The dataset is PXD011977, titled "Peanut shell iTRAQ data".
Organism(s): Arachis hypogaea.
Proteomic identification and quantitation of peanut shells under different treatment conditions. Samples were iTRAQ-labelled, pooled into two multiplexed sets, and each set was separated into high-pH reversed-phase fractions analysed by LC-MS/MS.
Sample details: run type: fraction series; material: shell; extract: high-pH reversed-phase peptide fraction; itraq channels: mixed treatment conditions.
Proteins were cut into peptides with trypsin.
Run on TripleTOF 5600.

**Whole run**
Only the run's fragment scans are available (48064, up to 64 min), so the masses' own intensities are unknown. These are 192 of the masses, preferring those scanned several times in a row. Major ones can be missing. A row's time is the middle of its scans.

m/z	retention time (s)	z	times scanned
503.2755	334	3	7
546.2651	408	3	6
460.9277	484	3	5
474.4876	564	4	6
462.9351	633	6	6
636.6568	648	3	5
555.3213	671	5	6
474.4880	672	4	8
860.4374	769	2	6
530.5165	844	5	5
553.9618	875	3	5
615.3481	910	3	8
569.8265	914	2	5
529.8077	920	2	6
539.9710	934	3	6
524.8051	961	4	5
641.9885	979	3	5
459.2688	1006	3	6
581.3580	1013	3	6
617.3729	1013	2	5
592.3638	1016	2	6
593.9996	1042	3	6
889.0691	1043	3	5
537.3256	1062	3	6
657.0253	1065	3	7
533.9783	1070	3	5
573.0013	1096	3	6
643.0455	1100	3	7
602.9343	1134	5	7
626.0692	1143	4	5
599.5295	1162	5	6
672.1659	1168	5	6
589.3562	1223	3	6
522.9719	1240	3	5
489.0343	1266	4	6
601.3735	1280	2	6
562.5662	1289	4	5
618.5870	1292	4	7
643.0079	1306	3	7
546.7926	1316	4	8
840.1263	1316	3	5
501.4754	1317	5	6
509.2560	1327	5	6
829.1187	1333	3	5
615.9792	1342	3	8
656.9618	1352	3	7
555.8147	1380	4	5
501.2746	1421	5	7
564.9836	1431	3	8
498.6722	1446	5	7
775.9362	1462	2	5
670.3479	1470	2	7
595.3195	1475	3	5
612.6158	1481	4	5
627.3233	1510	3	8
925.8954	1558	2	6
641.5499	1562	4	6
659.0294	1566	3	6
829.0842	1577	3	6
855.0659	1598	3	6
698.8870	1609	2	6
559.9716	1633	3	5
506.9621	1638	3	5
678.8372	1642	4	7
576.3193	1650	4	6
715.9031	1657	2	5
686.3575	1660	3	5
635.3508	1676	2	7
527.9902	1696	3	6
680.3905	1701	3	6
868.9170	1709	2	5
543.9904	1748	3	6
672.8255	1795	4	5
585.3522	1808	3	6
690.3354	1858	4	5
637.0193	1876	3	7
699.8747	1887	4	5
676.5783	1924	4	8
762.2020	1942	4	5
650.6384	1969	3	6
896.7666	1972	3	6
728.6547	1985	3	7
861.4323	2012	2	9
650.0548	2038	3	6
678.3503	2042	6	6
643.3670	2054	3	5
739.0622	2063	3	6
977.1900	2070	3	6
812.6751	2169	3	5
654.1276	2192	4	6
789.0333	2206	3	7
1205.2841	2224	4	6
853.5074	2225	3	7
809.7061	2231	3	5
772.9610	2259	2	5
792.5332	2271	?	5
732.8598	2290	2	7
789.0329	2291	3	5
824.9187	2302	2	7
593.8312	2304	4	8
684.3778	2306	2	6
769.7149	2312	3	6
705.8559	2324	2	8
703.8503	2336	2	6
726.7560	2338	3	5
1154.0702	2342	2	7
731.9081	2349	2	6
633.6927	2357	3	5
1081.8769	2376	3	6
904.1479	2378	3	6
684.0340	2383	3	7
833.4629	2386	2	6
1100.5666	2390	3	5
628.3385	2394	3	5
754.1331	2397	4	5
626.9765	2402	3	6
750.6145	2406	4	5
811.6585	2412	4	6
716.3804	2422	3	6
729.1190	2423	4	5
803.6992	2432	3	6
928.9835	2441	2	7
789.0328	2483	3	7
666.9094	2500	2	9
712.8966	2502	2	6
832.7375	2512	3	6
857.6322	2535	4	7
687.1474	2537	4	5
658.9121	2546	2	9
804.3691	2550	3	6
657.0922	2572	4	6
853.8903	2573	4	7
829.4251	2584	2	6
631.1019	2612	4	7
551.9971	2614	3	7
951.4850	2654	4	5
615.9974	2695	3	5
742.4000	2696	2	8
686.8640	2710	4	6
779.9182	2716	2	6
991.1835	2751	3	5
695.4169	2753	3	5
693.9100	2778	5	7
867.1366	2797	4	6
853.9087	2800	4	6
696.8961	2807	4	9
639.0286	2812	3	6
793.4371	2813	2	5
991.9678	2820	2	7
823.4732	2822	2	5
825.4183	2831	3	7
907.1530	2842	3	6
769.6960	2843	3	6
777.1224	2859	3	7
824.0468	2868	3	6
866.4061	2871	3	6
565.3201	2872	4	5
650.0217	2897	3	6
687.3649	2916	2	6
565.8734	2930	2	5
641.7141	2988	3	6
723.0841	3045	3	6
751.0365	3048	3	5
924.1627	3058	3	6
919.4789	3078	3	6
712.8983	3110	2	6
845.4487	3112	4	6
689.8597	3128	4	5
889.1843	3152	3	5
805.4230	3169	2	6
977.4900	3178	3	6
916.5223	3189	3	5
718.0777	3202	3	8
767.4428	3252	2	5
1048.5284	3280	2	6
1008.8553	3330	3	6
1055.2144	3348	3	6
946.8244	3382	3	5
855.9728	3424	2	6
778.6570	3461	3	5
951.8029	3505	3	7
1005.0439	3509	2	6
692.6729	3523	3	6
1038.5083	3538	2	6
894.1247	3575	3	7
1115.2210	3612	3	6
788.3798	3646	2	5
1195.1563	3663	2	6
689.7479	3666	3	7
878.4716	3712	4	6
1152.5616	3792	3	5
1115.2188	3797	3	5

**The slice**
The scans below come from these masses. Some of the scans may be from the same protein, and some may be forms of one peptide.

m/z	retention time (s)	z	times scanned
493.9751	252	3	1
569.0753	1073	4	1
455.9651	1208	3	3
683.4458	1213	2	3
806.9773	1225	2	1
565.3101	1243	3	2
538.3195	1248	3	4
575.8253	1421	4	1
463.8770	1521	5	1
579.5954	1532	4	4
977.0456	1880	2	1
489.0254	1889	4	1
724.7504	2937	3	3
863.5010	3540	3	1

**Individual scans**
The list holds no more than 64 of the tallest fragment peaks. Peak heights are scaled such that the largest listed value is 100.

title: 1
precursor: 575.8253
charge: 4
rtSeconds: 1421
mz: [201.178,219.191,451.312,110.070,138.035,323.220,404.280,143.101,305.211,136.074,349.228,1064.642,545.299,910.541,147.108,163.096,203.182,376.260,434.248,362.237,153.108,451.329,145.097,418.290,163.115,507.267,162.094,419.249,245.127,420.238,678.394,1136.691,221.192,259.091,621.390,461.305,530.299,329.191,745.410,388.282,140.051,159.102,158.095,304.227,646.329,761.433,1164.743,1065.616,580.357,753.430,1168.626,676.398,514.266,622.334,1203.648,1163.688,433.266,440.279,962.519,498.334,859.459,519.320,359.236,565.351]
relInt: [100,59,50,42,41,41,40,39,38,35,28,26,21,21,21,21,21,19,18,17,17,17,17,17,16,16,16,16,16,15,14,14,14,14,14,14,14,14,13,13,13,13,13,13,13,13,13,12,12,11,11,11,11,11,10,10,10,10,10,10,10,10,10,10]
Matches: none found

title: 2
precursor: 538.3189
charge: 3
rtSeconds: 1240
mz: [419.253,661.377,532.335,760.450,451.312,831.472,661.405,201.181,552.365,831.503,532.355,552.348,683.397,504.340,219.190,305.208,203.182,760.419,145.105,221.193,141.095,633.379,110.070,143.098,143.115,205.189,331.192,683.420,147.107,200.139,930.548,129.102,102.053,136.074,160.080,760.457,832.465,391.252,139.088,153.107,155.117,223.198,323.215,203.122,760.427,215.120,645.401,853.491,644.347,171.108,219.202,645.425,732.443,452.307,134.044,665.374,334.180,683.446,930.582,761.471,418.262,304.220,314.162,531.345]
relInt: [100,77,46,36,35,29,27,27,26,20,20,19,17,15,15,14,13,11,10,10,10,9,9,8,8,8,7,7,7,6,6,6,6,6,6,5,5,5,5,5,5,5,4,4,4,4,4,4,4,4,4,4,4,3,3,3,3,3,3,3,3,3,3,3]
Matches:
  [iTRAQ8plex]-NIEVAVMTK[iTRAQ8plex] (confidence 99%)
From: Proteasome subunit alpha type (Ahy_A01g003955, A0A445EUM0)
Peaks accounted for:
- y1, 451.312
- y2, 552.365
- y3, 683.397
- y5, 853.491
- b1, 419.253
- b2, 532.335
- b3, 661.377
- b4, 760.450
- b5, 831.472
- b6, 930.548
- y5-H2O^2, 418.262
- b3-NH3, 644.347
- a1, 391.252
- a2, 504.340
- a3, 633.379
- Imm-E, 102.053
- cleaved tag, 305.208

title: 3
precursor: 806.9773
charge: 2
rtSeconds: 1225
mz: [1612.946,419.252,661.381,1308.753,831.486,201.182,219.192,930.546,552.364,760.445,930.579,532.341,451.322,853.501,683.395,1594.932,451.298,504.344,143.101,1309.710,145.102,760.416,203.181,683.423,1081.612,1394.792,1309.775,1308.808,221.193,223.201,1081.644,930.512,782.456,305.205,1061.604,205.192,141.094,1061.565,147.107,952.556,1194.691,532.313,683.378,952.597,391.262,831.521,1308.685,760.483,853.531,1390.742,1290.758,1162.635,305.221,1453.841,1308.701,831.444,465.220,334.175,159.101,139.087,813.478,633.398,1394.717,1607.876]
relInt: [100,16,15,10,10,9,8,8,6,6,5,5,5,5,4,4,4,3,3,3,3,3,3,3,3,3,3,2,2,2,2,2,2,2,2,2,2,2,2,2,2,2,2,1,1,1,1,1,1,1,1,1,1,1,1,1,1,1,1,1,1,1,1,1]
The same neutral mass as scan 2, at another charge and at about the same time. Recurring here: that scan's b3, b4, b5, b6, y1, y2, y3 and y5.
Matches:
  [iTRAQ8plex]-NIEVAVMTK[iTRAQ8plex] (confidence 99%)
From: Proteasome subunit alpha type (Ahy_A01g003955, A0A445EUM0)
Peaks accounted for:
- y1, 451.322
- y2, 552.364
- y3, 683.395
- y4, 782.456
- y5, 853.501
- y6, 952.597
- y7, 1081.612
- y8, 1194.691
- b1, 419.252
- b2, 532.341
- b3, 661.381
- b4, 760.445
- b5, 831.486
- b6, 930.546
- b7, 1061.604
- b8, 1162.635
- y7-H2O^2, 532.313
- b5-H2O, 813.478
- a1, 391.262
- a2, 504.344
- a3, 633.398
- prec, 1612.946

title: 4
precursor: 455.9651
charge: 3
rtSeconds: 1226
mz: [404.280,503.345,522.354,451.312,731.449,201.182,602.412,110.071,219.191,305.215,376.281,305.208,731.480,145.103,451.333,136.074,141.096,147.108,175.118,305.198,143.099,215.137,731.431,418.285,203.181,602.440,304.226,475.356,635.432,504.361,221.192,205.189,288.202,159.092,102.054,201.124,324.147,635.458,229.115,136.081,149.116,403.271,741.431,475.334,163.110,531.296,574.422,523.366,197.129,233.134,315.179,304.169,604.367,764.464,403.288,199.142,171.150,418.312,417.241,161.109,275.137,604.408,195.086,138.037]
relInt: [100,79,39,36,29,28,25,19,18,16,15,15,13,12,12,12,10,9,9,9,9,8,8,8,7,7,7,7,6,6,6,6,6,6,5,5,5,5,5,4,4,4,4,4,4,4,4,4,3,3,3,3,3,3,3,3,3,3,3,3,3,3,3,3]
Matches:
  [iTRAQ8plex]-VVVELAK[iTRAQ8plex] (confidence 98%)
From: Dienelactone hydrolase domain-containing protein (Ahy_B01g055833, A0A445AX91)
Peaks accounted for:
- y1, 451.312
- y2, 522.354
- y3, 635.432
- y4, 764.464
- b1, 404.280
- b2, 503.345
- b3, 602.412
- b4, 731.449
- a1, 376.281
- a2, 475.356
- a3, 574.422
- int(VV), 199.142
- int(VE), 229.115
- Imm-E, 102.054
- cleaved tag, 305.208

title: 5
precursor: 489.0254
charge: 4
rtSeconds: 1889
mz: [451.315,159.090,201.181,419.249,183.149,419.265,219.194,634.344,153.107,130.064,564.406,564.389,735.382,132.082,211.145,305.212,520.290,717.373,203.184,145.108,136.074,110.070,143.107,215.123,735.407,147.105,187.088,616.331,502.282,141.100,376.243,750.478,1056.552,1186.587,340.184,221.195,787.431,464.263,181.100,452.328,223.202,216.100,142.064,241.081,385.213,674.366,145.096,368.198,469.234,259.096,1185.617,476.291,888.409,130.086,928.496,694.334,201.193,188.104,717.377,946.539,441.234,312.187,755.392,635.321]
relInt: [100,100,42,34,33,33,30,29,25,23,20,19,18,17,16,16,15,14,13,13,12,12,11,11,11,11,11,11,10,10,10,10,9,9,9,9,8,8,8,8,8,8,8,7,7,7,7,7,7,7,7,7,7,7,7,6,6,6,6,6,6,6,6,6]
Matches:
  [iTRAQ8plex]-NTNTPIEEWLK[iTRAQ8plex] (confidence 99%)
From: Dienelactone hydrolase domain-containing protein (Ahy_B01g055833, A0A445AX91)
Peaks accounted for:
- y1, 451.315
- y2, 564.406
- y3, 750.478
- b1, 419.249
- b3, 634.344
- b4, 735.382
- b2-H2O, 502.282
- b3-H2O, 616.331
- b4-H2O, 717.377
- b6-NH3, 928.496
- b7-H2O, 1056.552
- b8-H2O, 1185.617
- b8-NH3, 1186.587
- int(PIE), 340.184
- int(TPIE), 441.234
- Imm-W, 159.090
- cleaved tag, 305.212

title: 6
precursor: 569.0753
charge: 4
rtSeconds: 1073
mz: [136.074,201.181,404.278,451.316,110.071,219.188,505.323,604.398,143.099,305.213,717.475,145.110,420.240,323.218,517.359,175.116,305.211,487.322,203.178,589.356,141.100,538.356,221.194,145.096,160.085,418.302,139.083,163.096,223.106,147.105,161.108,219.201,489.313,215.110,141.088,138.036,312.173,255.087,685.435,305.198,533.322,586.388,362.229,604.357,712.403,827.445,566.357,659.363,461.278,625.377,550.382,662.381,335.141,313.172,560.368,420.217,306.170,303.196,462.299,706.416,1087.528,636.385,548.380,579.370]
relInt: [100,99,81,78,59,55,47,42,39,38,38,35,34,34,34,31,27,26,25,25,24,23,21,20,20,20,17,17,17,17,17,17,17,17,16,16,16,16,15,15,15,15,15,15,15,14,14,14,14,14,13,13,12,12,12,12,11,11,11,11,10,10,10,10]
Matches: not identified

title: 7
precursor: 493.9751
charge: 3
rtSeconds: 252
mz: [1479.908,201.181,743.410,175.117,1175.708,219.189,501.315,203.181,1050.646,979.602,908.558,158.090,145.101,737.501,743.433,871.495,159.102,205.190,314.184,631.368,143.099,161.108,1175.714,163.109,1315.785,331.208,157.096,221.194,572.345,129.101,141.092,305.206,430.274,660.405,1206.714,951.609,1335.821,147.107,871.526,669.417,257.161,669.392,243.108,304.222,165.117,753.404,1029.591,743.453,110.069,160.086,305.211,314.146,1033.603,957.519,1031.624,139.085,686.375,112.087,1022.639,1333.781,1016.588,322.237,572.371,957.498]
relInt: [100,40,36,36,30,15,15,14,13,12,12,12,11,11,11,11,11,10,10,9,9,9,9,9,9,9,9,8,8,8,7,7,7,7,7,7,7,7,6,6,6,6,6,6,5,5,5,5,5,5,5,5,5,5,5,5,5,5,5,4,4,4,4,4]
Matches:
  [iTRAQ8plex]-K[iTRAQ8plex]GNAAVGVR (confidence 99%)
From: Proteasome subunit alpha type (Ahy_A01g003955, A0A445EUM0)
Peaks accounted for:
- y1, 175.117
- y3, 331.208
- y4, 430.274
- y5, 501.315
- y6, 572.345
- y8, 743.410
- b1, 737.501
- b3, 908.558
- b4, 979.602
- b5, 1050.646
- b7, 1206.714
- y1-NH3, 158.090
- y2-NH3, 257.161
- y3-NH3, 314.184
- b5-NH3, 1033.603
- a4, 951.609
- prec, 1479.908
- int(GNA), 243.108
- int(GNAA), 314.146
- Imm-R-NH3, 112.087
- cleaved tag, 305.211

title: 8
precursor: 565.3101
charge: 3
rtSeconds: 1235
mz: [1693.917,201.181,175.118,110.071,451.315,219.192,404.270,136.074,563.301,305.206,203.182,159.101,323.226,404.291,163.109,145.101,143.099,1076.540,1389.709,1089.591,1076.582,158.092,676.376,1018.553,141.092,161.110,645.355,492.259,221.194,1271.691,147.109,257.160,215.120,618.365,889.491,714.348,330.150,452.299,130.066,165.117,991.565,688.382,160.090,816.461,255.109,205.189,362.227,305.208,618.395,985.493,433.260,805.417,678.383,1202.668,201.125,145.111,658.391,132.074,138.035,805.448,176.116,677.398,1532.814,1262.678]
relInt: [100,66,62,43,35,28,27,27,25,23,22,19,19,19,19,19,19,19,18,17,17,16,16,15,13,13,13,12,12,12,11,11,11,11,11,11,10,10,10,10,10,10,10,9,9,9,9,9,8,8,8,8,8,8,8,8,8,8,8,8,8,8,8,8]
Matches:
  [iTRAQ8plex]-VVDRDEIASMVR (confidence 99%)
From: Glycosyltransferase (Ahy_B05g079421, A0A444Z9T1)
Peaks accounted for:
- y1, 175.118
- y4, 492.259
- y5, 563.301
- y6, 676.376
- y7, 805.417
- y9, 1076.540
- b3, 618.365
- b5, 889.491
- b6, 1018.553
- b8, 1202.668
- b9^2, 645.355
- y1-NH3, 158.092
- y2-NH3, 257.160
- b9-H2O, 1271.691
- prec, 1693.917
- cleaved tag, 305.208

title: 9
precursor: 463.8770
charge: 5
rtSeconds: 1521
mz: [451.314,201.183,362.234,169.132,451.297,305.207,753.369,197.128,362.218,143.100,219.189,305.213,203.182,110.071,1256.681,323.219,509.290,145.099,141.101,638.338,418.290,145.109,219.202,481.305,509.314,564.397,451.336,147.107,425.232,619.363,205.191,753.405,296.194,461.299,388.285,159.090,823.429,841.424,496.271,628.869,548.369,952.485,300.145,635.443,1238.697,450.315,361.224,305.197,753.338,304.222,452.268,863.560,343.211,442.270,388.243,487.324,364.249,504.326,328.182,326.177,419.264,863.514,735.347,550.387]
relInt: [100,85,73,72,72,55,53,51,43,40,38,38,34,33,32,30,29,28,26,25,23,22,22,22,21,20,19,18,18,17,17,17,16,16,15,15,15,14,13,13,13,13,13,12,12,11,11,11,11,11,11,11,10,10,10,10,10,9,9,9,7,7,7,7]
Matches:
  [iTRAQ8plex]-GFEDAK[iTRAQ8plex]PVVEALK[iTRAQ8plex] (confidence 99%)
From: Dienelactone hydrolase domain-containing protein (Ahy_B01g055833, A0A445AX91)
Peaks accounted for:
- y1, 451.314
- y2, 564.397
- y3, 635.443
- y5, 863.560
- y11^5, 362.218
- b1, 362.234
- b3, 638.338
- b4, 753.369
- b6^2, 628.869
- b4-H2O, 735.347
- b6-H2O, 1238.697
- a2, 481.305
- int(PVV), 296.194
- cleaved tag, 305.213

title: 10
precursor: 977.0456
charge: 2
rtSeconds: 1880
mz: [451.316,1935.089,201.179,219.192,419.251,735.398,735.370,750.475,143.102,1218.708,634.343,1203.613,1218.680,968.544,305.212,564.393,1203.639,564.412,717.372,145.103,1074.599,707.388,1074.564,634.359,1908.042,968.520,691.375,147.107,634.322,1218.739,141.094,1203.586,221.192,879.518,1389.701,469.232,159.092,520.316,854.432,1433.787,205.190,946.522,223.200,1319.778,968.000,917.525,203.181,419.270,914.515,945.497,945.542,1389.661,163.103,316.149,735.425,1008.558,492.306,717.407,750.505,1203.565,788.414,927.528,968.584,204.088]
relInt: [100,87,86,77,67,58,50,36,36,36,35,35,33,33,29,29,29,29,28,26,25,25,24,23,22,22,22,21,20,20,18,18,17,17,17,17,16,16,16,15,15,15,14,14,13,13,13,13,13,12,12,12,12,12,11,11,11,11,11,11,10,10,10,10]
The same neutral mass as scan 5, at another charge and at about the same time. Shared peaks include scan 5's b1, b3, b4, y1, y2 and y3.
Matches:
  [iTRAQ8plex]-NTNTPIEEWLK[iTRAQ8plex] (confidence 99%)
From: Dienelactone hydrolase domain-containing protein (Ahy_B01g055833, A0A445AX91)
Peaks accounted for:
- y1, 451.316
- y2, 564.393
- y3, 750.475
- y4, 879.518
- y5, 1008.558
- y7, 1218.708
- y9, 1433.787
- y9^2, 717.407
- b1, 419.251
- b3, 634.343
- b4, 735.398
- b6, 945.542
- b7, 1074.564
- b8, 1203.613
- b9, 1389.701
- b4-H2O, 717.372
- b6-H2O, 927.528
- a2, 492.306
- a6, 917.525
- prec-NH3^2, 968.544
- Imm-W, 159.092
- cleaved tag, 305.212

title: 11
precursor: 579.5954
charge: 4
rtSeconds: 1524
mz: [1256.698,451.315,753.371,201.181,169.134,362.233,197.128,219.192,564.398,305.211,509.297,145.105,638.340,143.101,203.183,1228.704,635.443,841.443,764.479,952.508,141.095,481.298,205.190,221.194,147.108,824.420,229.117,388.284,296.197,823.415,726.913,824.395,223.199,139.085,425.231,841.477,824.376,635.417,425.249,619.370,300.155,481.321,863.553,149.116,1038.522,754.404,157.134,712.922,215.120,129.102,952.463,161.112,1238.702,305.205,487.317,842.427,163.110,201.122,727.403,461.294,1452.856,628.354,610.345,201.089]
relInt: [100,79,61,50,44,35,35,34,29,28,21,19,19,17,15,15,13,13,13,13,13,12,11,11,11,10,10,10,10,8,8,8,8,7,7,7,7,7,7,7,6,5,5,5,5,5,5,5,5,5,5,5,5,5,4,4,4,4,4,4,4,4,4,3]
The same neutral mass as scan 9, in a different charge state and at about the same time. The peaks in common include that scan's b1, b3, b4, y1, y2, y3 and y5.
Matches:
  [iTRAQ8plex]-GFEDAK[iTRAQ8plex]PVVEALK[iTRAQ8plex] (confidence 99%)
From: Dienelactone hydrolase domain-containing protein (Ahy_B01g055833, A0A445AX91)
Peaks accounted for:
- y1, 451.315
- y2, 564.398
- y3, 635.443
- y4, 764.479
- y5, 863.553
- b1, 362.233
- b2, 509.297
- b3, 638.340
- b4, 753.371
- b5, 824.420
- b6, 1256.698
- b8, 1452.856
- b8^2, 726.913
- b6-H2O, 1238.702
- a2, 481.298
- a3, 610.345
- a6, 1228.704
- int(PV-CO), 169.134
- int(PV), 197.128
- int(VE-CO), 201.122
- int(VE), 229.117
- int(PVV), 296.197
- int(VEA), 300.155
- int(DAK[iTRAQ8plex]), 619.370
- cleaved tag, 305.211

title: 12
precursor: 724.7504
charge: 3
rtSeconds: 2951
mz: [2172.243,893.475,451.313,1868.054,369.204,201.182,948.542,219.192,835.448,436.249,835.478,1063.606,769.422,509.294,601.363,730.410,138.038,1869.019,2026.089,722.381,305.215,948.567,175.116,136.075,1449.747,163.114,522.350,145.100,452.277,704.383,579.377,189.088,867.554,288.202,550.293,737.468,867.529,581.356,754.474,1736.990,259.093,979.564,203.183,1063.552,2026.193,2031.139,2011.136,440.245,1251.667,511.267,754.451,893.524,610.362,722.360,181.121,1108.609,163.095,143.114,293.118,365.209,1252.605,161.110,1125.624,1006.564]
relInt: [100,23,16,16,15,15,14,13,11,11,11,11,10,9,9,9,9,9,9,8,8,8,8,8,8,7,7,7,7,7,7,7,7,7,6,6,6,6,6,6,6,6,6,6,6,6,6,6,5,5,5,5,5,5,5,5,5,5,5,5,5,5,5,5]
Matches:
  [iTRAQ8plex]-MNATLLVEELGVAVRPR (confidence 99%)
From: Glycosyltransferase (Ahy_B05g079421, A0A444Z9T1)
Peaks accounted for:
- y1, 175.116
- y7, 754.474
- y8, 867.554
- y10, 1125.624
- y16, 1736.990
- b1, 436.249
- b2, 550.293
- b4, 722.381
- b5, 835.478
- b6, 948.542
- y5-NH3, 581.356
- y9-NH3, 979.564
- y10-NH3, 1108.609
- b4-H2O, 704.383
- prec, 2172.243

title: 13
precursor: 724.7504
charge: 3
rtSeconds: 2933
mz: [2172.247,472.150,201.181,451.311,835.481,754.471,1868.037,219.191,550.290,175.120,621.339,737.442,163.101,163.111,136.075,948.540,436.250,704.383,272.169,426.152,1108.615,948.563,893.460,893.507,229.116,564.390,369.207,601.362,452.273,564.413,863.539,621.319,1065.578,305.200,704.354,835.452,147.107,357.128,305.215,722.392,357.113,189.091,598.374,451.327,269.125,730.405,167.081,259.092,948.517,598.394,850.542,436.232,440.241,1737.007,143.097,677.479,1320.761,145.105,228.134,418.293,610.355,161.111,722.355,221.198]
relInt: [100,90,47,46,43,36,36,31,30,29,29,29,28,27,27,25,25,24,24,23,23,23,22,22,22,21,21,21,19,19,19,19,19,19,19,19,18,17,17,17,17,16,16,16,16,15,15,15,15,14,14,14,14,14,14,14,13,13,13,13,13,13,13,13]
The same precursor as scan 12 and at about the same time. The peaks in common include scan 12's b1, b2, b4, b6, y1, y7 and y16.
Matches:
  [iTRAQ8plex]-MNATLLVEELGVAVRPR (confidence 99%)
From: Glycosyltransferase (Ahy_B05g079421, A0A444Z9T1)
Peaks accounted for:
- y1, 175.120
- y2, 272.169
- y5, 598.374
- y7, 754.471
- y16, 1737.007
- b1, 436.250
- b2, 550.290
- b3, 621.339
- b4, 722.392
- b5, 835.452
- b6, 948.540
- y7-NH3, 737.442
- y8-NH3, 850.542
- y10-NH3, 1108.615
- y12-NH3, 1320.761
- b4-H2O, 704.383
- int(GVA), 228.134

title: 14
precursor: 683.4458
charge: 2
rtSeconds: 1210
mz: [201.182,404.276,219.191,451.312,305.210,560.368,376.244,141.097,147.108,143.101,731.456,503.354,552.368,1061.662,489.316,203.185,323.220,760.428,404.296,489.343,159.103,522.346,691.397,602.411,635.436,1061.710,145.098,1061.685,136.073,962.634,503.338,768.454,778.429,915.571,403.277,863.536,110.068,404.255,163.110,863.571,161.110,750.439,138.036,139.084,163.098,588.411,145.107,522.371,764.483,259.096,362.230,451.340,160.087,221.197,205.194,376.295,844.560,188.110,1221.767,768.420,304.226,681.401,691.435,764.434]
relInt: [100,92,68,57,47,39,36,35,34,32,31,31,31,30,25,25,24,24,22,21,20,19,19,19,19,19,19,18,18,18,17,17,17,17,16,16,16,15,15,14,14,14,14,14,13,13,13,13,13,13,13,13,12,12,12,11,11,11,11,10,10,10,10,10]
The same neutral mass as scan 4, at another charge and at about the same time. Shared peaks include that scan's b1, b2, b3, b4, y1, y2 and y3.
Matches:
  [iTRAQ8plex]-VVVELAK[iTRAQ8plex] (confidence 98%)
From: Dienelactone hydrolase domain-containing protein (Ahy_B01g055833, A0A445AX91)
Peaks accounted for:
- y1, 451.312
- y2, 522.346
- y3, 635.436
- y4, 764.483
- y5, 863.536
- y6, 962.634
- b1, 404.276
- b2, 503.354
- b3, 602.411
- b4, 731.456
- b5, 844.560
- b6, 915.571
- cleaved tag, 305.210

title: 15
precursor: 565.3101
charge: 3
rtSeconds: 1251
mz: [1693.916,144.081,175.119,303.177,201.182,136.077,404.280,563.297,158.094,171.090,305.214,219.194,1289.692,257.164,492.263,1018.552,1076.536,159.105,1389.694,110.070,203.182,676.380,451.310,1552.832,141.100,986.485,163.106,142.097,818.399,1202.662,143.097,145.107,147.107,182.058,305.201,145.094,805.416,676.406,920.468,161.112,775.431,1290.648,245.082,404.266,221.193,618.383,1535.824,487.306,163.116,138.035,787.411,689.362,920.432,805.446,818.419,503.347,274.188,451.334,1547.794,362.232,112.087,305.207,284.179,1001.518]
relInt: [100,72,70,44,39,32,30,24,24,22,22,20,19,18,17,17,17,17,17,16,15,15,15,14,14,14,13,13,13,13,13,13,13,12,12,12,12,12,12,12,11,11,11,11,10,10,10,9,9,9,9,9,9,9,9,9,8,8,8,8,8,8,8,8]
The same precursor as scan 8 and at about the same time. The peaks in common include scan 8's b6, b8, y1, y4, y5, y6, y7 and y9.
Matches:
  [iTRAQ8plex]-VVDRDEIASMVR (confidence 99%)
From: Glycosyltransferase (Ahy_B05g079421, A0A444Z9T1)
Peaks accounted for:
- y1, 175.119
- y2, 274.188
- y4, 492.263
- y5, 563.297
- y6, 676.380
- y7, 805.416
- y8, 920.468
- y9, 1076.536
- y11, 1290.648
- b1, 404.280
- b2, 503.347
- b3, 618.383
- b6, 1018.552
- b8, 1202.662
- b9, 1289.692
- y1-NH3, 158.094
- y2-NH3, 257.164
- y7-H2O, 787.411
- b6-NH3, 1001.518
- prec, 1693.916
- Imm-R-NH3, 112.087
- cleaved tag, 305.214

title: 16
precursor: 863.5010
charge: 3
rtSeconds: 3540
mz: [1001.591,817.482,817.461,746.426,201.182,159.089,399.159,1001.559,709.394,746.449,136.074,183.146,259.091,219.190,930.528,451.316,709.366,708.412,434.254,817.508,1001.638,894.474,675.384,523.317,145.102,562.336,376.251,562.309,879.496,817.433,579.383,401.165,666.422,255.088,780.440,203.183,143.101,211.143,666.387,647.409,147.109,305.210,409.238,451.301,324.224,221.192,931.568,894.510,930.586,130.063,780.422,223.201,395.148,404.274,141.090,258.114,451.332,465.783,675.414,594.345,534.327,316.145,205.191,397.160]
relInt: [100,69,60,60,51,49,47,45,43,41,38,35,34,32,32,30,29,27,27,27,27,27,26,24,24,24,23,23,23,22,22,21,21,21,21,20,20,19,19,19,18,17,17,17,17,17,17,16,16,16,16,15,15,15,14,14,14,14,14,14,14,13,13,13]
Matches:
  [iTRAQ8plex]-EQLAAIAPILEQLWEQK[iTRAQ8plex] (confidence 99%)
From: 65-kDa microtubule-associated protein (Ahy_B07g088720, A0A444YF82)
Peaks accounted for:
- y1, 451.316
- y2, 579.383
- y3, 708.412
- y4, 894.510
- b1, 434.254
- b2, 562.309
- b4, 746.426
- b5, 817.482
- b7, 1001.591
- a2, 534.327
- a3, 647.409
- cleaved tag, 305.210

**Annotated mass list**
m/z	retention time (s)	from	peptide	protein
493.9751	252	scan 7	[iTRAQ8plex]-K[iTRAQ8plex]GNAAVGVR	Proteasome subunit alpha type (A0A445EUM0)
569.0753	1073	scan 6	unlabelled	-
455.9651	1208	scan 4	[iTRAQ8plex]-VVVELAK[iTRAQ8plex]	Dienelactone hydrolase domain-containing protein (A0A445AX91)
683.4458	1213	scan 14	[iTRAQ8plex]-VVVELAK[iTRAQ8plex]	Dienelactone hydrolase domain-containing protein (A0A445AX91)
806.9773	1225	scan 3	[iTRAQ8plex]-NIEVAVMTK[iTRAQ8plex]	Proteasome subunit alpha type (A0A445EUM0)
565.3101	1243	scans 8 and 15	[iTRAQ8plex]-VVDRDEIASMVR	Glycosyltransferase (A0A444Z9T1)
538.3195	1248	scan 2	[iTRAQ8plex]-NIEVAVMTK[iTRAQ8plex]	Proteasome subunit alpha type (A0A445EUM0)
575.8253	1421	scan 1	unlabelled	-
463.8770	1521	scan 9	[iTRAQ8plex]-GFEDAK[iTRAQ8plex]PVVEALK[iTRAQ8plex]	Dienelactone hydrolase domain-containing protein (A0A445AX91)
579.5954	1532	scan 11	[iTRAQ8plex]-GFEDAK[iTRAQ8plex]PVVEALK[iTRAQ8plex]	Dienelactone hydrolase domain-containing protein (A0A445AX91)
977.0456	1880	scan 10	[iTRAQ8plex]-NTNTPIEEWLK[iTRAQ8plex]	Dienelactone hydrolase domain-containing protein (A0A445AX91)
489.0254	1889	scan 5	[iTRAQ8plex]-NTNTPIEEWLK[iTRAQ8plex]	Dienelactone hydrolase domain-containing protein (A0A445AX91)
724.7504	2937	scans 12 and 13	[iTRAQ8plex]-MNATLLVEELGVAVRPR	Glycosyltransferase (A0A444Z9T1)
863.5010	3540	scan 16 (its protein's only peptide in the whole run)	[iTRAQ8plex]-EQLAAIAPILEQLWEQK[iTRAQ8plex]	65-kDa microtubule-associated protein (A0A444YF82) (rests on one peptide)

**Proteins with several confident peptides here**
- Scans 2, 3 and 7: 2 peptides of Proteasome subunit alpha type (Ahy_A01g003955, A0A445EUM0). These scans cover residues 29-37 and 204-212 of its 249 residues.
- Scans 4, 5, 9, 10, 11 and 14: 3 peptides of Dienelactone hydrolase domain-containing protein (Ahy_B01g055833, A0A445AX91). These scans cover residues 85-95, 102-114 and 132-138 of its 239 residues.
- Scans 8, 12, 13 and 15: 2 peptides of Glycosyltransferase (Ahy_B05g079421, A0A444Z9T1). These scans cover residues 401-417 and 424-435 of its 482 residues.